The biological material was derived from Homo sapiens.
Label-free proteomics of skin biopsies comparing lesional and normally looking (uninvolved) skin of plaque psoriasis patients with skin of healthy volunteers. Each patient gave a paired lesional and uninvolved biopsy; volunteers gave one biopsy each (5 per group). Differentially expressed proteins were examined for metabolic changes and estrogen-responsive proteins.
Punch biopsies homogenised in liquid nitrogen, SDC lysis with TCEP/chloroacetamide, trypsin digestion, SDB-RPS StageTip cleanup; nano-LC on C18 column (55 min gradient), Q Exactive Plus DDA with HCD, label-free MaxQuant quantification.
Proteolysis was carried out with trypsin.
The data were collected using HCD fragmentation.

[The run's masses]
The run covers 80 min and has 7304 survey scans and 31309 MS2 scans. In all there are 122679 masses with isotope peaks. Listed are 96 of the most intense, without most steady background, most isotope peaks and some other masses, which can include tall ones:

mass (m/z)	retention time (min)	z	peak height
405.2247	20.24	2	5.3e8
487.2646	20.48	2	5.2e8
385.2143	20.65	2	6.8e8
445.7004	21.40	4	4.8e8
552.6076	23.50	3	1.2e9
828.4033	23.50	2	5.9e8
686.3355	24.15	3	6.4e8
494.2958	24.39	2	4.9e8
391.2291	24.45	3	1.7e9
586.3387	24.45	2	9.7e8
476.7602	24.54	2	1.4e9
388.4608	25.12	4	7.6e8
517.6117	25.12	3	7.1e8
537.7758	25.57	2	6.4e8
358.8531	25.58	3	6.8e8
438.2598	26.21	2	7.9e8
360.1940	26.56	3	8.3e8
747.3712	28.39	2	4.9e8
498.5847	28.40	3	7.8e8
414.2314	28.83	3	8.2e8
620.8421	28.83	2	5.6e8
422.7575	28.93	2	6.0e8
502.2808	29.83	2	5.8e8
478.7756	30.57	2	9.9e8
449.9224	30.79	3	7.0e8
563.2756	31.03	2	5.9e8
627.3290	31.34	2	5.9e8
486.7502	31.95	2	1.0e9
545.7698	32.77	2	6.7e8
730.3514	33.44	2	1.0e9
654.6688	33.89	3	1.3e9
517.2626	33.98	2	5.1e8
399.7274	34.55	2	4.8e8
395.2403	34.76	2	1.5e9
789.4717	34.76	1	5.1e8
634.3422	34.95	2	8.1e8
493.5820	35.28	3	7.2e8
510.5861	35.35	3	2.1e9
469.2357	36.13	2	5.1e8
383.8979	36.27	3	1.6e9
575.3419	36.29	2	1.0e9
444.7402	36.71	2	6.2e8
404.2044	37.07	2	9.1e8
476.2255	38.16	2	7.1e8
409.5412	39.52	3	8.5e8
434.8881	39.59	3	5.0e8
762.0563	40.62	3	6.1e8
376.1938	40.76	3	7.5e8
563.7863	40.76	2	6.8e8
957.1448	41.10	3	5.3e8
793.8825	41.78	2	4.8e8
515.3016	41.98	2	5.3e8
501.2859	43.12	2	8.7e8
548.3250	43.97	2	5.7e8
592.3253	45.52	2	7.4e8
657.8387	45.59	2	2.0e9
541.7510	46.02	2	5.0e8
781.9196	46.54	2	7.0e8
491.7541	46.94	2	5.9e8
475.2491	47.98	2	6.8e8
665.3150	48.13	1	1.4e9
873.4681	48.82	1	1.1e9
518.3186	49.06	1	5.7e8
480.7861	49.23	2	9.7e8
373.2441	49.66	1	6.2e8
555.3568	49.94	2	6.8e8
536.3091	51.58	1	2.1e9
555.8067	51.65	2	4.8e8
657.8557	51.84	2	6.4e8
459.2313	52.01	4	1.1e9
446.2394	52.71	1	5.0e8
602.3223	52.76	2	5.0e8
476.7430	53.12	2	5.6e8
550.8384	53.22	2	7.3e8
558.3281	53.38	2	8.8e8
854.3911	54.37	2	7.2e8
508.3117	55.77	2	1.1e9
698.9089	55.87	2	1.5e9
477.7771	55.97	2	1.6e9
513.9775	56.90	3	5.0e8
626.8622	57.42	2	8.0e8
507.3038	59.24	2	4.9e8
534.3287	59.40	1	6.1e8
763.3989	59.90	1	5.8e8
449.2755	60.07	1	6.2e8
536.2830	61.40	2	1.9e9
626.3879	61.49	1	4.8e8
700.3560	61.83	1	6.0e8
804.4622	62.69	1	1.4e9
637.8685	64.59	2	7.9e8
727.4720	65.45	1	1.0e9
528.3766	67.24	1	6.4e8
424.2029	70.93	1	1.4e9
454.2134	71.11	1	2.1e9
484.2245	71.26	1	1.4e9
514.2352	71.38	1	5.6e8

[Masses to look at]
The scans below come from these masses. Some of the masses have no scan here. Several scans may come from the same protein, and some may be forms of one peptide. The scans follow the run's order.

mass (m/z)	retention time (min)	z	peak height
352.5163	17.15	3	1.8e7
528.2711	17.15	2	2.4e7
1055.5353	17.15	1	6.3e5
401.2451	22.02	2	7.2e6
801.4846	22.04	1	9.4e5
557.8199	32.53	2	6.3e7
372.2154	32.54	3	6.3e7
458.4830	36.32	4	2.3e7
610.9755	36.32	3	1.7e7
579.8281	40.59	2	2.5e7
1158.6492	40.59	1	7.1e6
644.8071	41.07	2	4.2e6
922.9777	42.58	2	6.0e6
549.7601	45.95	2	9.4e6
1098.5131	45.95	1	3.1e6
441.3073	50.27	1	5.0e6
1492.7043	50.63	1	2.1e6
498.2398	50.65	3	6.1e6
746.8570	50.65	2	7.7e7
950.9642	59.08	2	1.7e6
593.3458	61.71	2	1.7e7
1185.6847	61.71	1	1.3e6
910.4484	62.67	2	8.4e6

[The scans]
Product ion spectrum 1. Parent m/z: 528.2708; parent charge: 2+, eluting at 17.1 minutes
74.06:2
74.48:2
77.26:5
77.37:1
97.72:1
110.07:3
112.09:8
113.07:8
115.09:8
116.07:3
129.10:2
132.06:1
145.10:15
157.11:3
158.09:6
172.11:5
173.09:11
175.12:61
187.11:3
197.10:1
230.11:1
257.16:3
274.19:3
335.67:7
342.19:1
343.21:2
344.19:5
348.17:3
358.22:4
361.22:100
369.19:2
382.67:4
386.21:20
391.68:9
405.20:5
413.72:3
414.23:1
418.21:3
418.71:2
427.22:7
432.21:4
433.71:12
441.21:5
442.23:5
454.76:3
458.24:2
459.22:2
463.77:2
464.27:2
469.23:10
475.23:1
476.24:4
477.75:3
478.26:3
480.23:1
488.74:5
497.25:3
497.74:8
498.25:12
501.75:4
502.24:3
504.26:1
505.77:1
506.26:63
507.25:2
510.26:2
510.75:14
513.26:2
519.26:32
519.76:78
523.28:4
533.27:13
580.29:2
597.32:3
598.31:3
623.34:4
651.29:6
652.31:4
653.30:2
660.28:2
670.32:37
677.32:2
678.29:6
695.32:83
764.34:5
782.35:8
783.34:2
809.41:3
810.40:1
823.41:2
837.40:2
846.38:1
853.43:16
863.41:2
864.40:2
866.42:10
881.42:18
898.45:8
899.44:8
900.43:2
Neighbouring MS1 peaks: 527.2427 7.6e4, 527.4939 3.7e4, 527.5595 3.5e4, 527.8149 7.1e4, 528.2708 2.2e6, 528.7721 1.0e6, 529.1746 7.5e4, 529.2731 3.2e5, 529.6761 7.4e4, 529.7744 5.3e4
Sequence: TAGRHGDSVR
Assignment confidence: 99%
Source protein: Keratin, type II cytoskeletal 1 (KRT1, P04264) (or a close relative)
Annotation: 361.22 = y3; 695.32 = b7; 519.76 = precursor-NH3++; 175.12 = y1; 670.32 = y6; 519.26 = precursor-H2O++; 386.21 = b4; 881.42 = b9; 853.43 = a9; 145.10 = a2; 533.27 = y5; 433.71 = y8-NH3++; 173.09 = b2; 866.42 = y8-NH3; 469.23 = y9-NH3++; 391.68 = b8++; 112.09 = Imm-R-NH3; 782.35 = b8; 335.67 = y6++; 158.09 = y1-NH3; 678.29 = b7-NH3; 764.34 = b8-H2O; 441.21 = b9++; 405.20 = y7-NH3++; 442.23 = y8++; 344.19 = y3-NH3; 382.67 = b8-H2O++; 476.24 = y4; 652.31 = y6-H2O; 358.22 = a4; 523.28 = b5; 432.21 = b9-H2O++; 274.19 = y2; 477.75 = y9++; 110.07 = Imm-H; 809.41 = y7-NH3; 187.11 = SV internal; 157.11 = y1-H2O; 348.17 = b7++; 257.16 = y2-NH3; 413.72 = y7++; 343.21 = y3-H2O; 74.06 = a1; 369.19 = b4-NH3; 863.41 = b9-H2O; 653.30 = y6-NH3; 580.29 = b6; 864.40 = b9-NH3; 459.22 = y4-NH3; 458.24 = y4-H2O; 230.11 = b3

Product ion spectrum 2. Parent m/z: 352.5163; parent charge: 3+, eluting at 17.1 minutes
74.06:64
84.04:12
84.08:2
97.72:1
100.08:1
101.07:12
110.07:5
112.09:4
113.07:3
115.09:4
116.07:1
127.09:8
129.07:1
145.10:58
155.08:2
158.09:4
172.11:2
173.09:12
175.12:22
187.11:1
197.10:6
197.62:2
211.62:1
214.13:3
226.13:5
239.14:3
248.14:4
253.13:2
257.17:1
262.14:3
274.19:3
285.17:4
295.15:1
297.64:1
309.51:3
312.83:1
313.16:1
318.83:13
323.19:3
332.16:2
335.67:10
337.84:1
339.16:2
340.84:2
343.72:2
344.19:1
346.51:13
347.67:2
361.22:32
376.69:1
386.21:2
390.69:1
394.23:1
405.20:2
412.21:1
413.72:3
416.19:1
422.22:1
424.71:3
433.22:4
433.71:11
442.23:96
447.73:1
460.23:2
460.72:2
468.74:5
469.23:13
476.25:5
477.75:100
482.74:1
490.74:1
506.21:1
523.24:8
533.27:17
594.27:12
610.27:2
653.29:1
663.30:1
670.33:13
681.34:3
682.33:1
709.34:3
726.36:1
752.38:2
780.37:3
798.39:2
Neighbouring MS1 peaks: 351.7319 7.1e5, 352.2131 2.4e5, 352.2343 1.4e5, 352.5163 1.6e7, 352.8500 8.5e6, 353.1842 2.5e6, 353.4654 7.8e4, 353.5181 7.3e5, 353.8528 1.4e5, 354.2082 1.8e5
Same neutral mass as scan 1, in a different charge state and at about the same time. Recurring here: that scan's y3, y4, y5, y6, y6++, y7++, y8++ and y9++.
Sequence: TAGRHGDSVR
Assignment confidence: 99%
Source protein: Keratin, type II cytoskeletal 1 (KRT1, P04264) (or a close relative)
Annotation: 477.75 = y9++; 442.23 = y8++; 74.06 = a1; 145.10 = a2; 361.22 = y3; 175.12 = y1; 533.27 = y5; 346.51 = precursor-H2O+++; 318.83 = y9+++; 469.23 = y9-NH3++; 670.33 = y6; 101.07 = AG-CO internal; 173.09 = b2; 433.71 = y8-NH3++; 335.67 = y6++; 468.74 = y9-H2O++; 476.25 = y4; 110.07 = Imm-H; 285.17 = AGR internal; 433.22 = y8-H2O++; 112.09 = Imm-R-NH3; 158.09 = y1-NH3; 214.13 = GR internal; 262.14 = b5++; 274.19 = y2; 413.72 = y7++; 405.20 = y7-NH3++; 155.08 = b2-H2O; 172.11 = y3-H2O++; 386.21 = b4; 339.16 = b7-H2O++; 253.13 = b5-H2O++; 129.07 = AG internal; 187.11 = SV internal; 295.15 = y8+++; 422.22 = AGRH internal; 653.29 = y6-NH3; 344.19 = y3-NH3

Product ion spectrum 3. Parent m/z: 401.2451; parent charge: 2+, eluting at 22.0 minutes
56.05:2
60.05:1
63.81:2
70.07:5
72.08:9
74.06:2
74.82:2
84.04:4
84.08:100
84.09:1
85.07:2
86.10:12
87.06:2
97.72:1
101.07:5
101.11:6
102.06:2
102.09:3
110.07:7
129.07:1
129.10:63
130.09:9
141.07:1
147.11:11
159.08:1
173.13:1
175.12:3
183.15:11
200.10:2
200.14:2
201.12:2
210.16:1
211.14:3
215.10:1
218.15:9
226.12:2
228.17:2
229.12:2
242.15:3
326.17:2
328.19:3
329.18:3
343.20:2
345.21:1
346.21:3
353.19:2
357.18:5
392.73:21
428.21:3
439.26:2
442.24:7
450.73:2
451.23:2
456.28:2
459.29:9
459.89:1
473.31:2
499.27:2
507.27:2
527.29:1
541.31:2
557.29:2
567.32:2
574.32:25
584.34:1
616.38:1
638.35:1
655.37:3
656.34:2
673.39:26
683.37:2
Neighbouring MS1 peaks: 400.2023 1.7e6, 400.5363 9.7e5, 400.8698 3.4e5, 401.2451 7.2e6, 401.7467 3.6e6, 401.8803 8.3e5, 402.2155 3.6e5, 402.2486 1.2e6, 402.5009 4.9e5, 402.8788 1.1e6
Sequence: KVDLQAK
Assignment confidence: 99%
Source protein: Keratin, type II cytoskeletal 1 (KRT1, P04264) (or a close relative)
Annotation: 84.08 = Imm-K-NH3; 129.10 = y1-H2O; 673.39 = y6; 574.32 = y5; 392.73 = precursor-NH3++; 86.10 = Imm-L/I; 147.11 = y1; 459.29 = y4; 218.15 = y2; 72.08 = Imm-V; 130.09 = y1-NH3; 101.11 = a1; 357.18 = DLQ internal; 101.07 = Imm-Q; 84.04 = Imm-Q-NH3; 329.18 = y3-NH3; 346.21 = y3; 328.19 = b6++; 428.21 = DLQA internal; 211.14 = b2-NH3; 567.32 = b5-NH3; 343.20 = b3; 200.14 = y2-H2O; 201.12 = y2-NH3; 326.17 = b3-NH3; 439.26 = b4-NH3; 228.17 = b2; 456.28 = b4; 557.29 = y5-NH3; 210.16 = b2-H2O; 584.34 = b5; 638.35 = b6-NH3

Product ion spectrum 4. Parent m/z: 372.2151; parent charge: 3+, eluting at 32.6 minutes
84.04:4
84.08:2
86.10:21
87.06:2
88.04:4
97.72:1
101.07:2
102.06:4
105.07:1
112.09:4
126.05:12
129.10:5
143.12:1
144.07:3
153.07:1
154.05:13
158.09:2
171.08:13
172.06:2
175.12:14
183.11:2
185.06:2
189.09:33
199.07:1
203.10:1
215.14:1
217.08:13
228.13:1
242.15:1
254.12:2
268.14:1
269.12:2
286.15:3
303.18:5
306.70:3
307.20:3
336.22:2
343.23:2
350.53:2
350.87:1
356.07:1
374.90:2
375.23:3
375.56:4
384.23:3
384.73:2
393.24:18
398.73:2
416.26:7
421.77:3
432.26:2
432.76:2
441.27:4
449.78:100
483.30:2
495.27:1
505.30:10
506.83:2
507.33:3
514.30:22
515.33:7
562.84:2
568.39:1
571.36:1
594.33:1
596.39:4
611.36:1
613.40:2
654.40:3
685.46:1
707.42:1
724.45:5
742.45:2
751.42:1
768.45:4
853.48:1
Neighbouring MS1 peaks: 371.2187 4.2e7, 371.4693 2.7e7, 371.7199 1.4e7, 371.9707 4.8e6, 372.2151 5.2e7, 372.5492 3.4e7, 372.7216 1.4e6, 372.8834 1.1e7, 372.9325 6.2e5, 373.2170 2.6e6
Sequence: SELNRVIQR
Assignment confidence: 99%
Source protein: Keratin, type II cytoskeletal 1 (KRT1, P04264) (or a close relative)
Annotation: 449.78 = y7++; 189.09 = a2; 514.30 = y8++; 86.10 = Imm-L/I; 393.24 = y6++; 175.12 = y1; 217.08 = b2; 505.30 = y8-H2O++; 515.33 = y4; 416.26 = y3; 303.18 = y2; 441.27 = y7-NH3++; 768.45 = y6-NH3; 102.06 = Imm-E; 84.04 = Imm-E-H2O; 112.09 = Imm-R-NH3; 384.23 = LNR internal; 286.15 = y2-NH3; 654.40 = y5-NH3; 483.30 = LNRV internal; 384.73 = y6-NH3++; 87.06 = Imm-N; 158.09 = y1-NH3; 336.22 = y5++; 101.07 = Imm-Q; 228.13 = LN internal; 199.07 = b2-H2O; 242.15 = IQ internal

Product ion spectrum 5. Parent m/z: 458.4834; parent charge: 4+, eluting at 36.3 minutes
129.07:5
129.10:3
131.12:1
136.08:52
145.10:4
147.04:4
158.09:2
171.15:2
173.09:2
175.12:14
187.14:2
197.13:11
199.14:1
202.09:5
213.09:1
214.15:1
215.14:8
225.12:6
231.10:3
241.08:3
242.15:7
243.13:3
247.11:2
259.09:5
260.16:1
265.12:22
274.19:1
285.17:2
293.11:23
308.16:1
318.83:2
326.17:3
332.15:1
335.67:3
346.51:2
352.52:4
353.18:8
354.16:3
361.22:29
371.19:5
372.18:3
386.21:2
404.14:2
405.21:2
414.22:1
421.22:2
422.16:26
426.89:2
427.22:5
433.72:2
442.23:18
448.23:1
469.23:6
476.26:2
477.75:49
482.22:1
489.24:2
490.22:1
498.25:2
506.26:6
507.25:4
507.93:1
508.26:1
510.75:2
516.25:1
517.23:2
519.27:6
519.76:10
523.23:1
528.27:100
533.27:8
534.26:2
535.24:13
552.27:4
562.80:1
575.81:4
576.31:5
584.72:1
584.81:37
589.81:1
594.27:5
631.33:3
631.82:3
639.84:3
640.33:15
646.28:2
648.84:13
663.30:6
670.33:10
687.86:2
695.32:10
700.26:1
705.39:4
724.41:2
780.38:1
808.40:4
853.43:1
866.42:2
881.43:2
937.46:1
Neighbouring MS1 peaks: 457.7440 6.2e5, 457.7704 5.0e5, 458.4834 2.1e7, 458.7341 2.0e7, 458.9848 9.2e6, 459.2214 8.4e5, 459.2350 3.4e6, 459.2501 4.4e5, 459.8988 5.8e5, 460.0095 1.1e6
Against scan 2, the neutral mass is about 775.38 Da heavier. The peaks in common include that scan's y2, y3, y5, y6, y6++, y8++, y9++ and y9+++.
Sequence: YEELQITAGRHGDSVR
Assignment confidence: 99%
Source protein: Keratin, type II cytoskeletal 1 (KRT1, P04264) (or a close relative)
Annotation: 528.27 = y10++; 136.08 = Imm-Y; 477.75 = y9++; 584.81 = y11++; 361.22 = y3; 422.16 = b3; 293.11 = b2; 265.12 = a2; 442.23 = y8++; 640.33 = y12-NH3++; 175.12 = y1; 535.24 = b4; 648.84 = y12++; 197.13 = IT-H2O internal; 670.33 = y6; 519.76 = y10-NH3++; 353.18 = ELQ-H2O internal; 533.27 = y5; 215.14 = IT internal; 242.15 = LQ internal; 469.23 = y9-NH3++; 225.12 = EL-H2O internal; 519.27 = y10-H2O++; 663.30 = b5; 576.31 = y11-H2O++ 13C; 259.09 = EE internal; 371.19 = ELQ internal; 129.07 = AG internal; 575.81 = y11-H2O++; 352.52 = y10+++; 705.39 = y13++; 145.10 = TA-CO internal; 354.16 = EEL-H2O internal; 639.84 = y12-H2O++; 231.10 = EE-CO internal; 241.08 = EE-H2O internal; 243.13 = EL internal; 372.18 = EEL internal; 335.67 = y6++; 386.21 = TAGR internal; 433.72 = y8-NH3++; 866.42 = y8-NH3; 404.14 = b3-H2O; 517.23 = b4-H2O; 158.09 = y1-NH3; 187.14 = IT-CO internal; 318.83 = y9+++; 405.21 = y7-NH3++; 173.09 = TA internal; 285.17 = AGR internal; 646.28 = b5-NH3; 937.46 = y9-NH3; 214.15 = LQ-CO internal; 516.25 = y5-NH3; 274.19 = y2

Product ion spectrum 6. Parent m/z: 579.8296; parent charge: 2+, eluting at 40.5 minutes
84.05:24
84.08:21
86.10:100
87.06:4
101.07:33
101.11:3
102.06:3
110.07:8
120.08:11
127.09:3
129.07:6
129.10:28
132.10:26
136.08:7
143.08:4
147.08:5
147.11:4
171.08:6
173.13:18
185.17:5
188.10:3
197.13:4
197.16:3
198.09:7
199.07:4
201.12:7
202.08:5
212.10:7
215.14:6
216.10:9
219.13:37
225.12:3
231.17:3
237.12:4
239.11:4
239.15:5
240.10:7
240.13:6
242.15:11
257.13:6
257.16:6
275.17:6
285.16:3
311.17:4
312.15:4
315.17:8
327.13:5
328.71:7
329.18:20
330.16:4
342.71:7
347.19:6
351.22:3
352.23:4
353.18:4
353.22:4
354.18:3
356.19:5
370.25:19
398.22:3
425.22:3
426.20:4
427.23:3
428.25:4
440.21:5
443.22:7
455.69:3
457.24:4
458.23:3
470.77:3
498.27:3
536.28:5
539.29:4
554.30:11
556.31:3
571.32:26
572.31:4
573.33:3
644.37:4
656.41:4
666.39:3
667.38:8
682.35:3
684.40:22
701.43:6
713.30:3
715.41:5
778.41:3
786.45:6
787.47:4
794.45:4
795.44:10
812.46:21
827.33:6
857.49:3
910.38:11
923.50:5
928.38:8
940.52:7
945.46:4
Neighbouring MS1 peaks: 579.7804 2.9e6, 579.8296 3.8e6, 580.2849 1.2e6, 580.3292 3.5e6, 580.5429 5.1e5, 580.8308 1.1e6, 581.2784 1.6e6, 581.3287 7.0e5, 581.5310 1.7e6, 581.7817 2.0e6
Sequence: KQISNLQQSI
Assignment confidence: 99%
Source protein: Keratin, type II cytoskeletal 1 (KRT1, P04264) (or a close relative)
Annotation: 86.10 = Imm-L/I; 219.13 = y2; 101.07 = Imm-Q; 571.32 = b5; 132.10 = y1; 84.05 = Imm-Q-NH3; 684.40 = b6; 812.46 = b7; 84.08 = Imm-K-NH3; 329.18 = y3-H2O; 370.25 = b3; 554.30 = b5-NH3; 242.15 = QI internal; 795.44 = b7-NH3; 216.10 = QS internal; 667.38 = b6-NH3; 315.17 = ISN internal; 198.09 = QS-H2O internal; 443.22 = QISN internal; 940.52 = b8; 201.12 = y2-H2O; 342.71 = b6++; 257.13 = QQ internal; 257.16 = b2; 240.13 = b2-NH3; 347.19 = y3; 923.50 = b8-NH3; 239.15 = b2-H2O; 356.19 = NLQ internal; 202.08 = SN internal; 428.25 = ISNL internal; 87.06 = Imm-N; 352.23 = b3-H2O; 457.24 = y4-H2O; 353.22 = b3-NH3; 330.16 = y3-NH3; 656.41 = a6; 794.45 = b7-H2O; 398.22 = b7-NH3++; 470.77 = b8++; 666.39 = b6-H2O; 458.23 = y4-NH3; 101.11 = a1; 188.10 = QS-CO internal

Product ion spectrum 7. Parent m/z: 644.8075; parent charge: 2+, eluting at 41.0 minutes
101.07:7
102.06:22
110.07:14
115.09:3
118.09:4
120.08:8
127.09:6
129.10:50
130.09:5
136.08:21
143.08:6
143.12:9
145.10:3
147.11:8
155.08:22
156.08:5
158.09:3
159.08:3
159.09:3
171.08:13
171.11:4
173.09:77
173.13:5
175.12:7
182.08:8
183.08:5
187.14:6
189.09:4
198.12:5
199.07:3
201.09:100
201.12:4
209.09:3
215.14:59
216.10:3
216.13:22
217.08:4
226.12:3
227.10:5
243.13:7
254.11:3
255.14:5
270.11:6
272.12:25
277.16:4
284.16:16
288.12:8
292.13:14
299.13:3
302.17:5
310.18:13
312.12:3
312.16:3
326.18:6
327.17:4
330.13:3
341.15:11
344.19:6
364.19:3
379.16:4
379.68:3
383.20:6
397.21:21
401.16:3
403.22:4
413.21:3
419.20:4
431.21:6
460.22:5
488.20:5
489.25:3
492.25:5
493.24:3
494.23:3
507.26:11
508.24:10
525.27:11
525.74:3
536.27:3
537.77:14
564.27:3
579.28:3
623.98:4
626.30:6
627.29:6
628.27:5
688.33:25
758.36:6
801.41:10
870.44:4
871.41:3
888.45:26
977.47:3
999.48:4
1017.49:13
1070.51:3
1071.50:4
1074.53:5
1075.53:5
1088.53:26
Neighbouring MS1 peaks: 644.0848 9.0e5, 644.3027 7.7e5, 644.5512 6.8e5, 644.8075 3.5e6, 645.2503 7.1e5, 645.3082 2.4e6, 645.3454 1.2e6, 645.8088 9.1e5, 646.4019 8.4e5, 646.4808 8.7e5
Sequence: AEAESLYQSKY
Assignment confidence: 99%
Source protein: Keratin, type II cytoskeletal 1 (KRT1, P04264) (or a close relative)
Annotation: 201.09 = b2; 173.09 = a2; 1088.53 = y9; 888.45 = y7; 688.33 = y5; 272.12 = b3; 102.06 = Imm-E; 216.13 = SK internal; 397.21 = y3; 136.08 = Imm-Y; 292.13 = YQ internal; 310.18 = y2; 1017.49 = y8; 525.27 = y4; 507.26 = y4-H2O; 801.41 = y6; 508.24 = y4-NH3; 288.12 = AES internal; 182.08 = y1; 101.07 = Imm-Q; 344.19 = QSK internal; 270.11 = AES-H2O internal; 326.18 = QSK-H2O internal; 198.12 = SK-H2O internal; 183.08 = b2-H2O; 173.13 = SL-CO internal; 492.25 = SLYQ internal; 379.16 = YQS internal; 277.16 = LY internal; 189.09 = ES-CO internal; 201.12 = SL internal; 870.44 = y7-H2O; 1071.50 = y9-NH3; 999.48 = y8-H2O; 217.08 = ES internal; 254.11 = b3-H2O; 364.19 = SLY internal; 871.41 = y7-NH3; 330.13 = EAE internal; 1070.51 = y9-H2O; 199.07 = ES-H2O internal; 312.12 = EAE-H2O internal

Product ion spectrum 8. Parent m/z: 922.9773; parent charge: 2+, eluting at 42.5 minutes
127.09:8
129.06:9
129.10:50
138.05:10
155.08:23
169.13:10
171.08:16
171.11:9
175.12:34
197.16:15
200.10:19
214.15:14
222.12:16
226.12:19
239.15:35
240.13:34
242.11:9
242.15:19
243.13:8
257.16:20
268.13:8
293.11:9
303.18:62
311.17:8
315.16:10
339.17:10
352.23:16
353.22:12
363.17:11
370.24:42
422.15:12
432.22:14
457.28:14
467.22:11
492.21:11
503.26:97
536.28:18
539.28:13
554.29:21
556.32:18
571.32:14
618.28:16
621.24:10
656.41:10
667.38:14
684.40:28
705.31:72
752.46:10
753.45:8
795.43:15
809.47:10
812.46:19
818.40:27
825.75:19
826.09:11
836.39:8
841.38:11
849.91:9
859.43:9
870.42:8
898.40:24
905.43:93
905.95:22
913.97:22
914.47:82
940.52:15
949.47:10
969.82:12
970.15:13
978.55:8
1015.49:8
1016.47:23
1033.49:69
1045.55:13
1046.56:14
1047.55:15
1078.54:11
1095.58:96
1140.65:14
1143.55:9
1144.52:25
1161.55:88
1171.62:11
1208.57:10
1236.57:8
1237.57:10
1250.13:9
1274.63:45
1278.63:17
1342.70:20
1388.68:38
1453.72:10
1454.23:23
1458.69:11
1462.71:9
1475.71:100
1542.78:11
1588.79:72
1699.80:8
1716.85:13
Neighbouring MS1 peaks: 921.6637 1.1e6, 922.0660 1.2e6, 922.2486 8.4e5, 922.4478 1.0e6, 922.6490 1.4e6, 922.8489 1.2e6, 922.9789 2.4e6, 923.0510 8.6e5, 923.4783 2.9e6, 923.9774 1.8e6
Compared with scan 6, this peptide measures about 686.30 Da heavier. Recurring here: that scan's b2, b3, b5, b6, b7 and b8. Moved by the same mass: that scan's y1 to 818.40 (y7 here), y2 to 905.43 (y8 here), y3 to 1033.49 (y9 here).
Sequence: KQISNLQQSISDAEQR
Assignment confidence: 99%
Source protein: Keratin, type II cytoskeletal 1 (KRT1, P04264) (or a close relative)
Annotation: 1475.71 = y13; 503.26 = y4; 905.43 = y8; 1161.55 = y10; 914.47 = precursor-NH3++; 705.31 = y6; 1588.79 = y14; 1033.49 = y9; 303.18 = y2; 1274.63 = y11; 370.24 = b3; 1388.68 = y12; 239.15 = b2-H2O; 240.13 = b2-NH3; 175.12 = y1; 684.40 = b6; 818.40 = y7; 1144.52 = y10-NH3; 1016.47 = y9-NH3; 913.97 = precursor-H2O++; 554.29 = b5-NH3; 1342.70 = b12; 257.16 = b2; 812.46 = b7; 242.15 = QI internal; 618.28 = y5; 352.23 = b3-H2O; 795.43 = b7-NH3; 940.52 = b8; 432.22 = y3; 667.38 = b6-NH3; 457.28 = b4; 214.15 = QI-CO internal; 571.32 = b5; 1716.85 = y15; 353.22 = b3-NH3; 1458.69 = y13-NH3; 1542.78 = b14; 315.16 = ISN internal; 656.41 = a6; 849.91 = y15-H2O++; 1143.55 = y10-H2O; 1015.49 = y9-H2O

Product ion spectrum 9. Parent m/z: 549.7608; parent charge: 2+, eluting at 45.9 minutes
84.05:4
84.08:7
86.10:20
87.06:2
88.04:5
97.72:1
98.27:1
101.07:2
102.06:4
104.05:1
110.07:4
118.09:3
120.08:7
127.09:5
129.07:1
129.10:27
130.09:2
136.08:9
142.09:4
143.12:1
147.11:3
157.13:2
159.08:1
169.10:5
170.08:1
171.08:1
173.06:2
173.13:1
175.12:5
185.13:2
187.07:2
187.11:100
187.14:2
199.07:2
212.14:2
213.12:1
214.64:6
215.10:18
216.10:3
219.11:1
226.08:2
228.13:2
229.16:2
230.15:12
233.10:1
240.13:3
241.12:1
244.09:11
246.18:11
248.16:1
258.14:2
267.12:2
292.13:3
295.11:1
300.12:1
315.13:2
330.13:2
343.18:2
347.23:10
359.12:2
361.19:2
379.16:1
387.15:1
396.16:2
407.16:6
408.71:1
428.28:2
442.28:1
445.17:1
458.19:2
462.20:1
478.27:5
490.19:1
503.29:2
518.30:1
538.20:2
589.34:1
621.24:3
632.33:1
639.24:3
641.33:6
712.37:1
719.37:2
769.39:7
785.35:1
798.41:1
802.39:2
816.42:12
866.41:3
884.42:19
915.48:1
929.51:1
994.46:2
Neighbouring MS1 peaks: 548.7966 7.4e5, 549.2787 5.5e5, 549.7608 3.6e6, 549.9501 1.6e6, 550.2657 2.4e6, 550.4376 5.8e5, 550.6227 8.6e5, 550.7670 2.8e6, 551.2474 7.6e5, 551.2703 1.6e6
Sequence: DVDGAYMTKV
Assignment confidence: 99%
Source protein: Keratin, type II cytoskeletal 1 (KRT1, P04264) (or a close relative)
Annotation: 187.11 = a2; 884.42 = y8; 215.10 = b2; 230.15 = TK internal; 244.09 = DGA internal; 246.18 = y2; 347.23 = y3; 136.08 = Imm-Y; 769.39 = y7; 84.08 = Imm-K-NH3; 641.33 = y5; 407.16 = DGAY internal; 478.27 = y4; 88.04 = a1; 292.13 = GAY internal; 118.09 = y1; 866.41 = y8-H2O; 173.06 = DG internal; 212.14 = TK-H2O internal; 330.13 = b3; 396.16 = YMT internal; 343.18 = MTK-H2O internal; 361.19 = MTK internal; 458.19 = b5; 229.16 = y2-NH3; 101.07 = GA-CO internal; 387.15 = b4; 712.37 = y6; 104.05 = Imm-M; 129.07 = GA internal; 233.10 = MT internal

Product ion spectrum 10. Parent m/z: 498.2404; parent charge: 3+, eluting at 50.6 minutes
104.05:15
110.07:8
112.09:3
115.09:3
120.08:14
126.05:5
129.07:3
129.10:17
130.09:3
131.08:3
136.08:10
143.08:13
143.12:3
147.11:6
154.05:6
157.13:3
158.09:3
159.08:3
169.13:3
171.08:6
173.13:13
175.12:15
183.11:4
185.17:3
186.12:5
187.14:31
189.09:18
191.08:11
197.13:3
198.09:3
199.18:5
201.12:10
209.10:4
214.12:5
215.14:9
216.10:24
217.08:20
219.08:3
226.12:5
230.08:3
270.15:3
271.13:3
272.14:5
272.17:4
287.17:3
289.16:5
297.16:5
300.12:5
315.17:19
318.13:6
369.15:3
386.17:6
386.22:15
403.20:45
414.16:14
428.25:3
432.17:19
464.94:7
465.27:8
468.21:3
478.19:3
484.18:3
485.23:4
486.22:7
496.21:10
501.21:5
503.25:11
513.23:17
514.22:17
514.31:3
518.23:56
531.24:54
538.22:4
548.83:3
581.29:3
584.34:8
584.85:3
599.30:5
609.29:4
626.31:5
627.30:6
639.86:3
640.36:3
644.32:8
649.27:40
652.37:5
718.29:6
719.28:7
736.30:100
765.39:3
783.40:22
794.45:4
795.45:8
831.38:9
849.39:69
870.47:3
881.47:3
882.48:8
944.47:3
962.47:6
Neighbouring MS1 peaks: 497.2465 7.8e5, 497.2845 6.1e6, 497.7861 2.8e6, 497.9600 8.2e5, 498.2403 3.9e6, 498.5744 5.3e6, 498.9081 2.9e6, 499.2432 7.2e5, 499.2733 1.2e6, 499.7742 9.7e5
Sequence: SETNVILSMDNNR
Assignment confidence: 99%
Source protein: Keratin, type II cytoskeletal 1 (KRT1, P04264) (or a close relative)
Annotation: 736.30 = y6; 849.39 = y7; 518.23 = y4; 531.24 = b5; 403.20 = y3; 649.27 = y5; 216.10 = TN internal; 217.08 = b2; 315.17 = TNV internal; 432.17 = b4; 189.09 = a2; 513.23 = b5-H2O; 514.22 = b5-NH3; 175.12 = y1; 104.05 = Imm-M; 414.16 = b4-H2O; 173.13 = LS-CO internal; 191.08 = SM-CO internal; 503.25 = a5; 201.12 = LS internal; 831.38 = y7-H2O; 644.32 = b6; 719.28 = y6-NH3; 962.47 = y8; 627.30 = b6-NH3; 718.29 = y6-H2O; 318.13 = b3; 272.14 = y2-NH3; 186.12 = NV-CO internal; 626.31 = b6-H2O; 501.21 = y4-NH3; 300.12 = b3-H2O; 214.12 = NV internal; 297.16 = TNV-H2O internal; 289.16 = y2; 183.11 = LS-H2O internal; 944.47 = y8-H2O; 158.09 = y1-NH3; 428.25 = TNVI internal; 112.09 = Imm-R-NH3; 198.09 = TN-H2O internal; 219.08 = SM internal; 230.08 = DN internal

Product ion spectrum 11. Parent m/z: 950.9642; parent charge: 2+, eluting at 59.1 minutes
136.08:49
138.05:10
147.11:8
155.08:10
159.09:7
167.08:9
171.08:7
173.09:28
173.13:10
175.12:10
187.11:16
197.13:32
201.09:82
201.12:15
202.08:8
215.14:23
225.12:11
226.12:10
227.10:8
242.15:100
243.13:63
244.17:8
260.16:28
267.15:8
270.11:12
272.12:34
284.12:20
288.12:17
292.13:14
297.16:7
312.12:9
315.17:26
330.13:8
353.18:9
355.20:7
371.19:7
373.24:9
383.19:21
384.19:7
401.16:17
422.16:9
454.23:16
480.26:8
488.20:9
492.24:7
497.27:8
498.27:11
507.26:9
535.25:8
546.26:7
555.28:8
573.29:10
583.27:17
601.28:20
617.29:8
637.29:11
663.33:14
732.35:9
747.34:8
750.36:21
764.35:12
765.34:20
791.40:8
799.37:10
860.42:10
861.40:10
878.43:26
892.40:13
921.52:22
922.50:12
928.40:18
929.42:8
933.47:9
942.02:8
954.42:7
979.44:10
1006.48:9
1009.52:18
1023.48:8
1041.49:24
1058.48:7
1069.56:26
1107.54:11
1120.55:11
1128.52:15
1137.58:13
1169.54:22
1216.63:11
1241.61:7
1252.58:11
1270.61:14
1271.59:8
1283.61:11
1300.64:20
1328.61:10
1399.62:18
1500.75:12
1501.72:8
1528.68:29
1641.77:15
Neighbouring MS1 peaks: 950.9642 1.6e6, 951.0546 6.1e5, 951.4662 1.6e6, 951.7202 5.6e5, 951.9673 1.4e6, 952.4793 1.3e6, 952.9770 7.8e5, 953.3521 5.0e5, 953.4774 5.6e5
Against scan 7, the neutral mass is about 612.31 Da heavier. Recurring here: scan 7's b2 and b3. Moved by the same mass: scan 7's y2 to 922.50 (y7 here), y3 to 1009.52 (y8 here), y4 to 1137.58 (y9 here), y5 to 1300.64 (y10 here), y7 to 1500.75 (y12 here).
Sequence: AEAESLYQSKYEELQI
Assignment confidence: 99%
Source protein: Keratin, type II cytoskeletal 1 (KRT1, P04264) (or a close relative)
Annotation: 242.15 = y2-H2O; 201.09 = b2; 243.13 = y2-NH3; 136.08 = Imm-Y; 272.12 = b3; 1528.68 = b13; 173.09 = a2; 260.16 = y2; 601.28 = b6; 1300.64 = y10; 1009.52 = y8; 1399.62 = b12; 288.12 = AES internal; 583.27 = b6-H2O; 401.16 = b4; 1641.77 = b14; 1270.61 = b11; 892.40 = b8; 1137.58 = y9; 270.11 = AES-H2O internal; 922.50 = y7; 1500.75 = y12; 764.35 = b7; 1252.58 = b11-H2O; 1107.54 = b10; 1283.61 = y10-NH3; 1120.55 = y9-NH3; 573.29 = a6; 979.44 = b9; 488.20 = b5; 507.26 = YQSK internal; 353.18 = ELQ-H2O internal; 373.24 = y3; 312.12 = EAE-H2O internal; 422.16 = YEE internal; 330.13 = EAE internal; 371.19 = ELQ internal

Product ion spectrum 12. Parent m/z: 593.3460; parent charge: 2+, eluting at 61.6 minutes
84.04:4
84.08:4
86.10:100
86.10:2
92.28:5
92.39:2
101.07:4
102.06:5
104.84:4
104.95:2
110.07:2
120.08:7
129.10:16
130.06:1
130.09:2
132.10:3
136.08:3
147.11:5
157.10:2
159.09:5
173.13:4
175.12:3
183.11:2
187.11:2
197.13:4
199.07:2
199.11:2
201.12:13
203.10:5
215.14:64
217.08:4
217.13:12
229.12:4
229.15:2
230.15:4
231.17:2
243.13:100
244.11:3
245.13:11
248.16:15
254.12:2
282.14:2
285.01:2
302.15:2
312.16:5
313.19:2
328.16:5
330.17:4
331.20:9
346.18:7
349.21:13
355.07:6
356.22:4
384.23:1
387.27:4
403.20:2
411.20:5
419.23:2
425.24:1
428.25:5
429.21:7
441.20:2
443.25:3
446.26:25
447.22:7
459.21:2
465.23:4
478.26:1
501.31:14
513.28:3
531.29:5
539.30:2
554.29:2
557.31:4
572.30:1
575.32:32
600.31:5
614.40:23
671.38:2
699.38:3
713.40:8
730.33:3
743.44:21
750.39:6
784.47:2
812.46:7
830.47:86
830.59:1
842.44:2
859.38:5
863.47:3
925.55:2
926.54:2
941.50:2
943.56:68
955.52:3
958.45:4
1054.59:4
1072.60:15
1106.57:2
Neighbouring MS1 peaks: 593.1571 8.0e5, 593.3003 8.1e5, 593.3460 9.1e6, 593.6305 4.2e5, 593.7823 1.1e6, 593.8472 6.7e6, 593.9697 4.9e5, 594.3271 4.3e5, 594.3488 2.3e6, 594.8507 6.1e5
Sequence: IEISELNRVI
Assignment confidence: 99%
Source protein: Keratin, type II cytoskeletal 1 (KRT1, P04264) (or a close relative)
Annotation: 243.13 = b2; 86.10 = Imm-L/I; 830.47 = y7; 943.56 = y8; 215.14 = a2; 614.40 = y5; 743.44 = y6; 1072.60 = y9; 501.31 = y4; 201.12 = IS internal; 812.46 = y7-H2O; 312.16 = EIS-H2O internal; 102.06 = Imm-E; 173.13 = IS-CO internal; 356.22 = b3; 84.04 = Imm-E-H2O; 1054.59 = b9; 387.27 = y3; 330.17 = EIS internal; 217.08 = SE internal; 955.52 = b8; 443.25 = b4; 513.28 = ELNR internal; 132.10 = y1; 925.55 = y8-H2O; 183.11 = IS-H2O internal; 231.17 = y2; 459.21 = EISE internal; 199.07 = SE-H2O internal; 478.26 = b8++; 425.24 = b4-H2O; 572.30 = b5; 384.23 = LNR internal

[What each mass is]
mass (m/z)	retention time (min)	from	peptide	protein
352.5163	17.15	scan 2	TAGRHGDSVR	KRT1 (or a close relative)
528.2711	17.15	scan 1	TAGRHGDSVR	KRT1 (or a close relative)
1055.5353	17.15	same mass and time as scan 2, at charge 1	TAGRHGDSVR	KRT1 (or a close relative)
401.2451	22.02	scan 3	KVDLQAK	KRT1 (or a close relative)
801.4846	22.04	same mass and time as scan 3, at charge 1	KVDLQAK	KRT1 (or a close relative)
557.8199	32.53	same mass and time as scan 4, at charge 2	SELNRVIQR	KRT1 (or a close relative)
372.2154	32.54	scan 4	SELNRVIQR	KRT1 (or a close relative)
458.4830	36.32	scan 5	YEELQITAGRHGDSVR	KRT1 (or a close relative)
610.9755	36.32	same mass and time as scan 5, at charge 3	YEELQITAGRHGDSVR	KRT1 (or a close relative)
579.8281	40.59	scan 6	KQISNLQQSI	KRT1 (or a close relative)
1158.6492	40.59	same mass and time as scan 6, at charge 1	KQISNLQQSI	KRT1 (or a close relative)
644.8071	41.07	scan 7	AEAESLYQSKY	KRT1 (or a close relative)
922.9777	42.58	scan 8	KQISNLQQSISDAEQR	KRT1 (or a close relative)
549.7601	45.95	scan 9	DVDGAYMTKV	KRT1 (or a close relative)
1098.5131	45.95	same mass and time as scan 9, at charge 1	DVDGAYMTKV	KRT1 (or a close relative)
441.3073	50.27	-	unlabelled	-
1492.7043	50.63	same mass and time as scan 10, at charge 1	SETNVILSMDNNR	KRT1 (or a close relative)
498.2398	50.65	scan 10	SETNVILSMDNNR	KRT1 (or a close relative)
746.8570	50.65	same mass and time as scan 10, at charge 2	SETNVILSMDNNR	KRT1 (or a close relative)
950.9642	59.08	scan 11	AEAESLYQSKYEELQI	KRT1 (or a close relative)
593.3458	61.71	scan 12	IEISELNRVI	KRT1 (or a close relative)
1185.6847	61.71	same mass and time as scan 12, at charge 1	IEISELNRVI	KRT1 (or a close relative)
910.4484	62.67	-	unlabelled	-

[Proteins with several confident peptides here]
- Scans 1, 2, 3, 4, 5, 6, 7, 8, 9, 10, 11 and 12: 11 peptides of Keratin, type II cytoskeletal 1 (KRT1, P04264). These scans cover residues 290-304, 331-343, 367-392, 396-407 and 417-432 of its 644 residues. 2 of the peptides could also come from a close relative.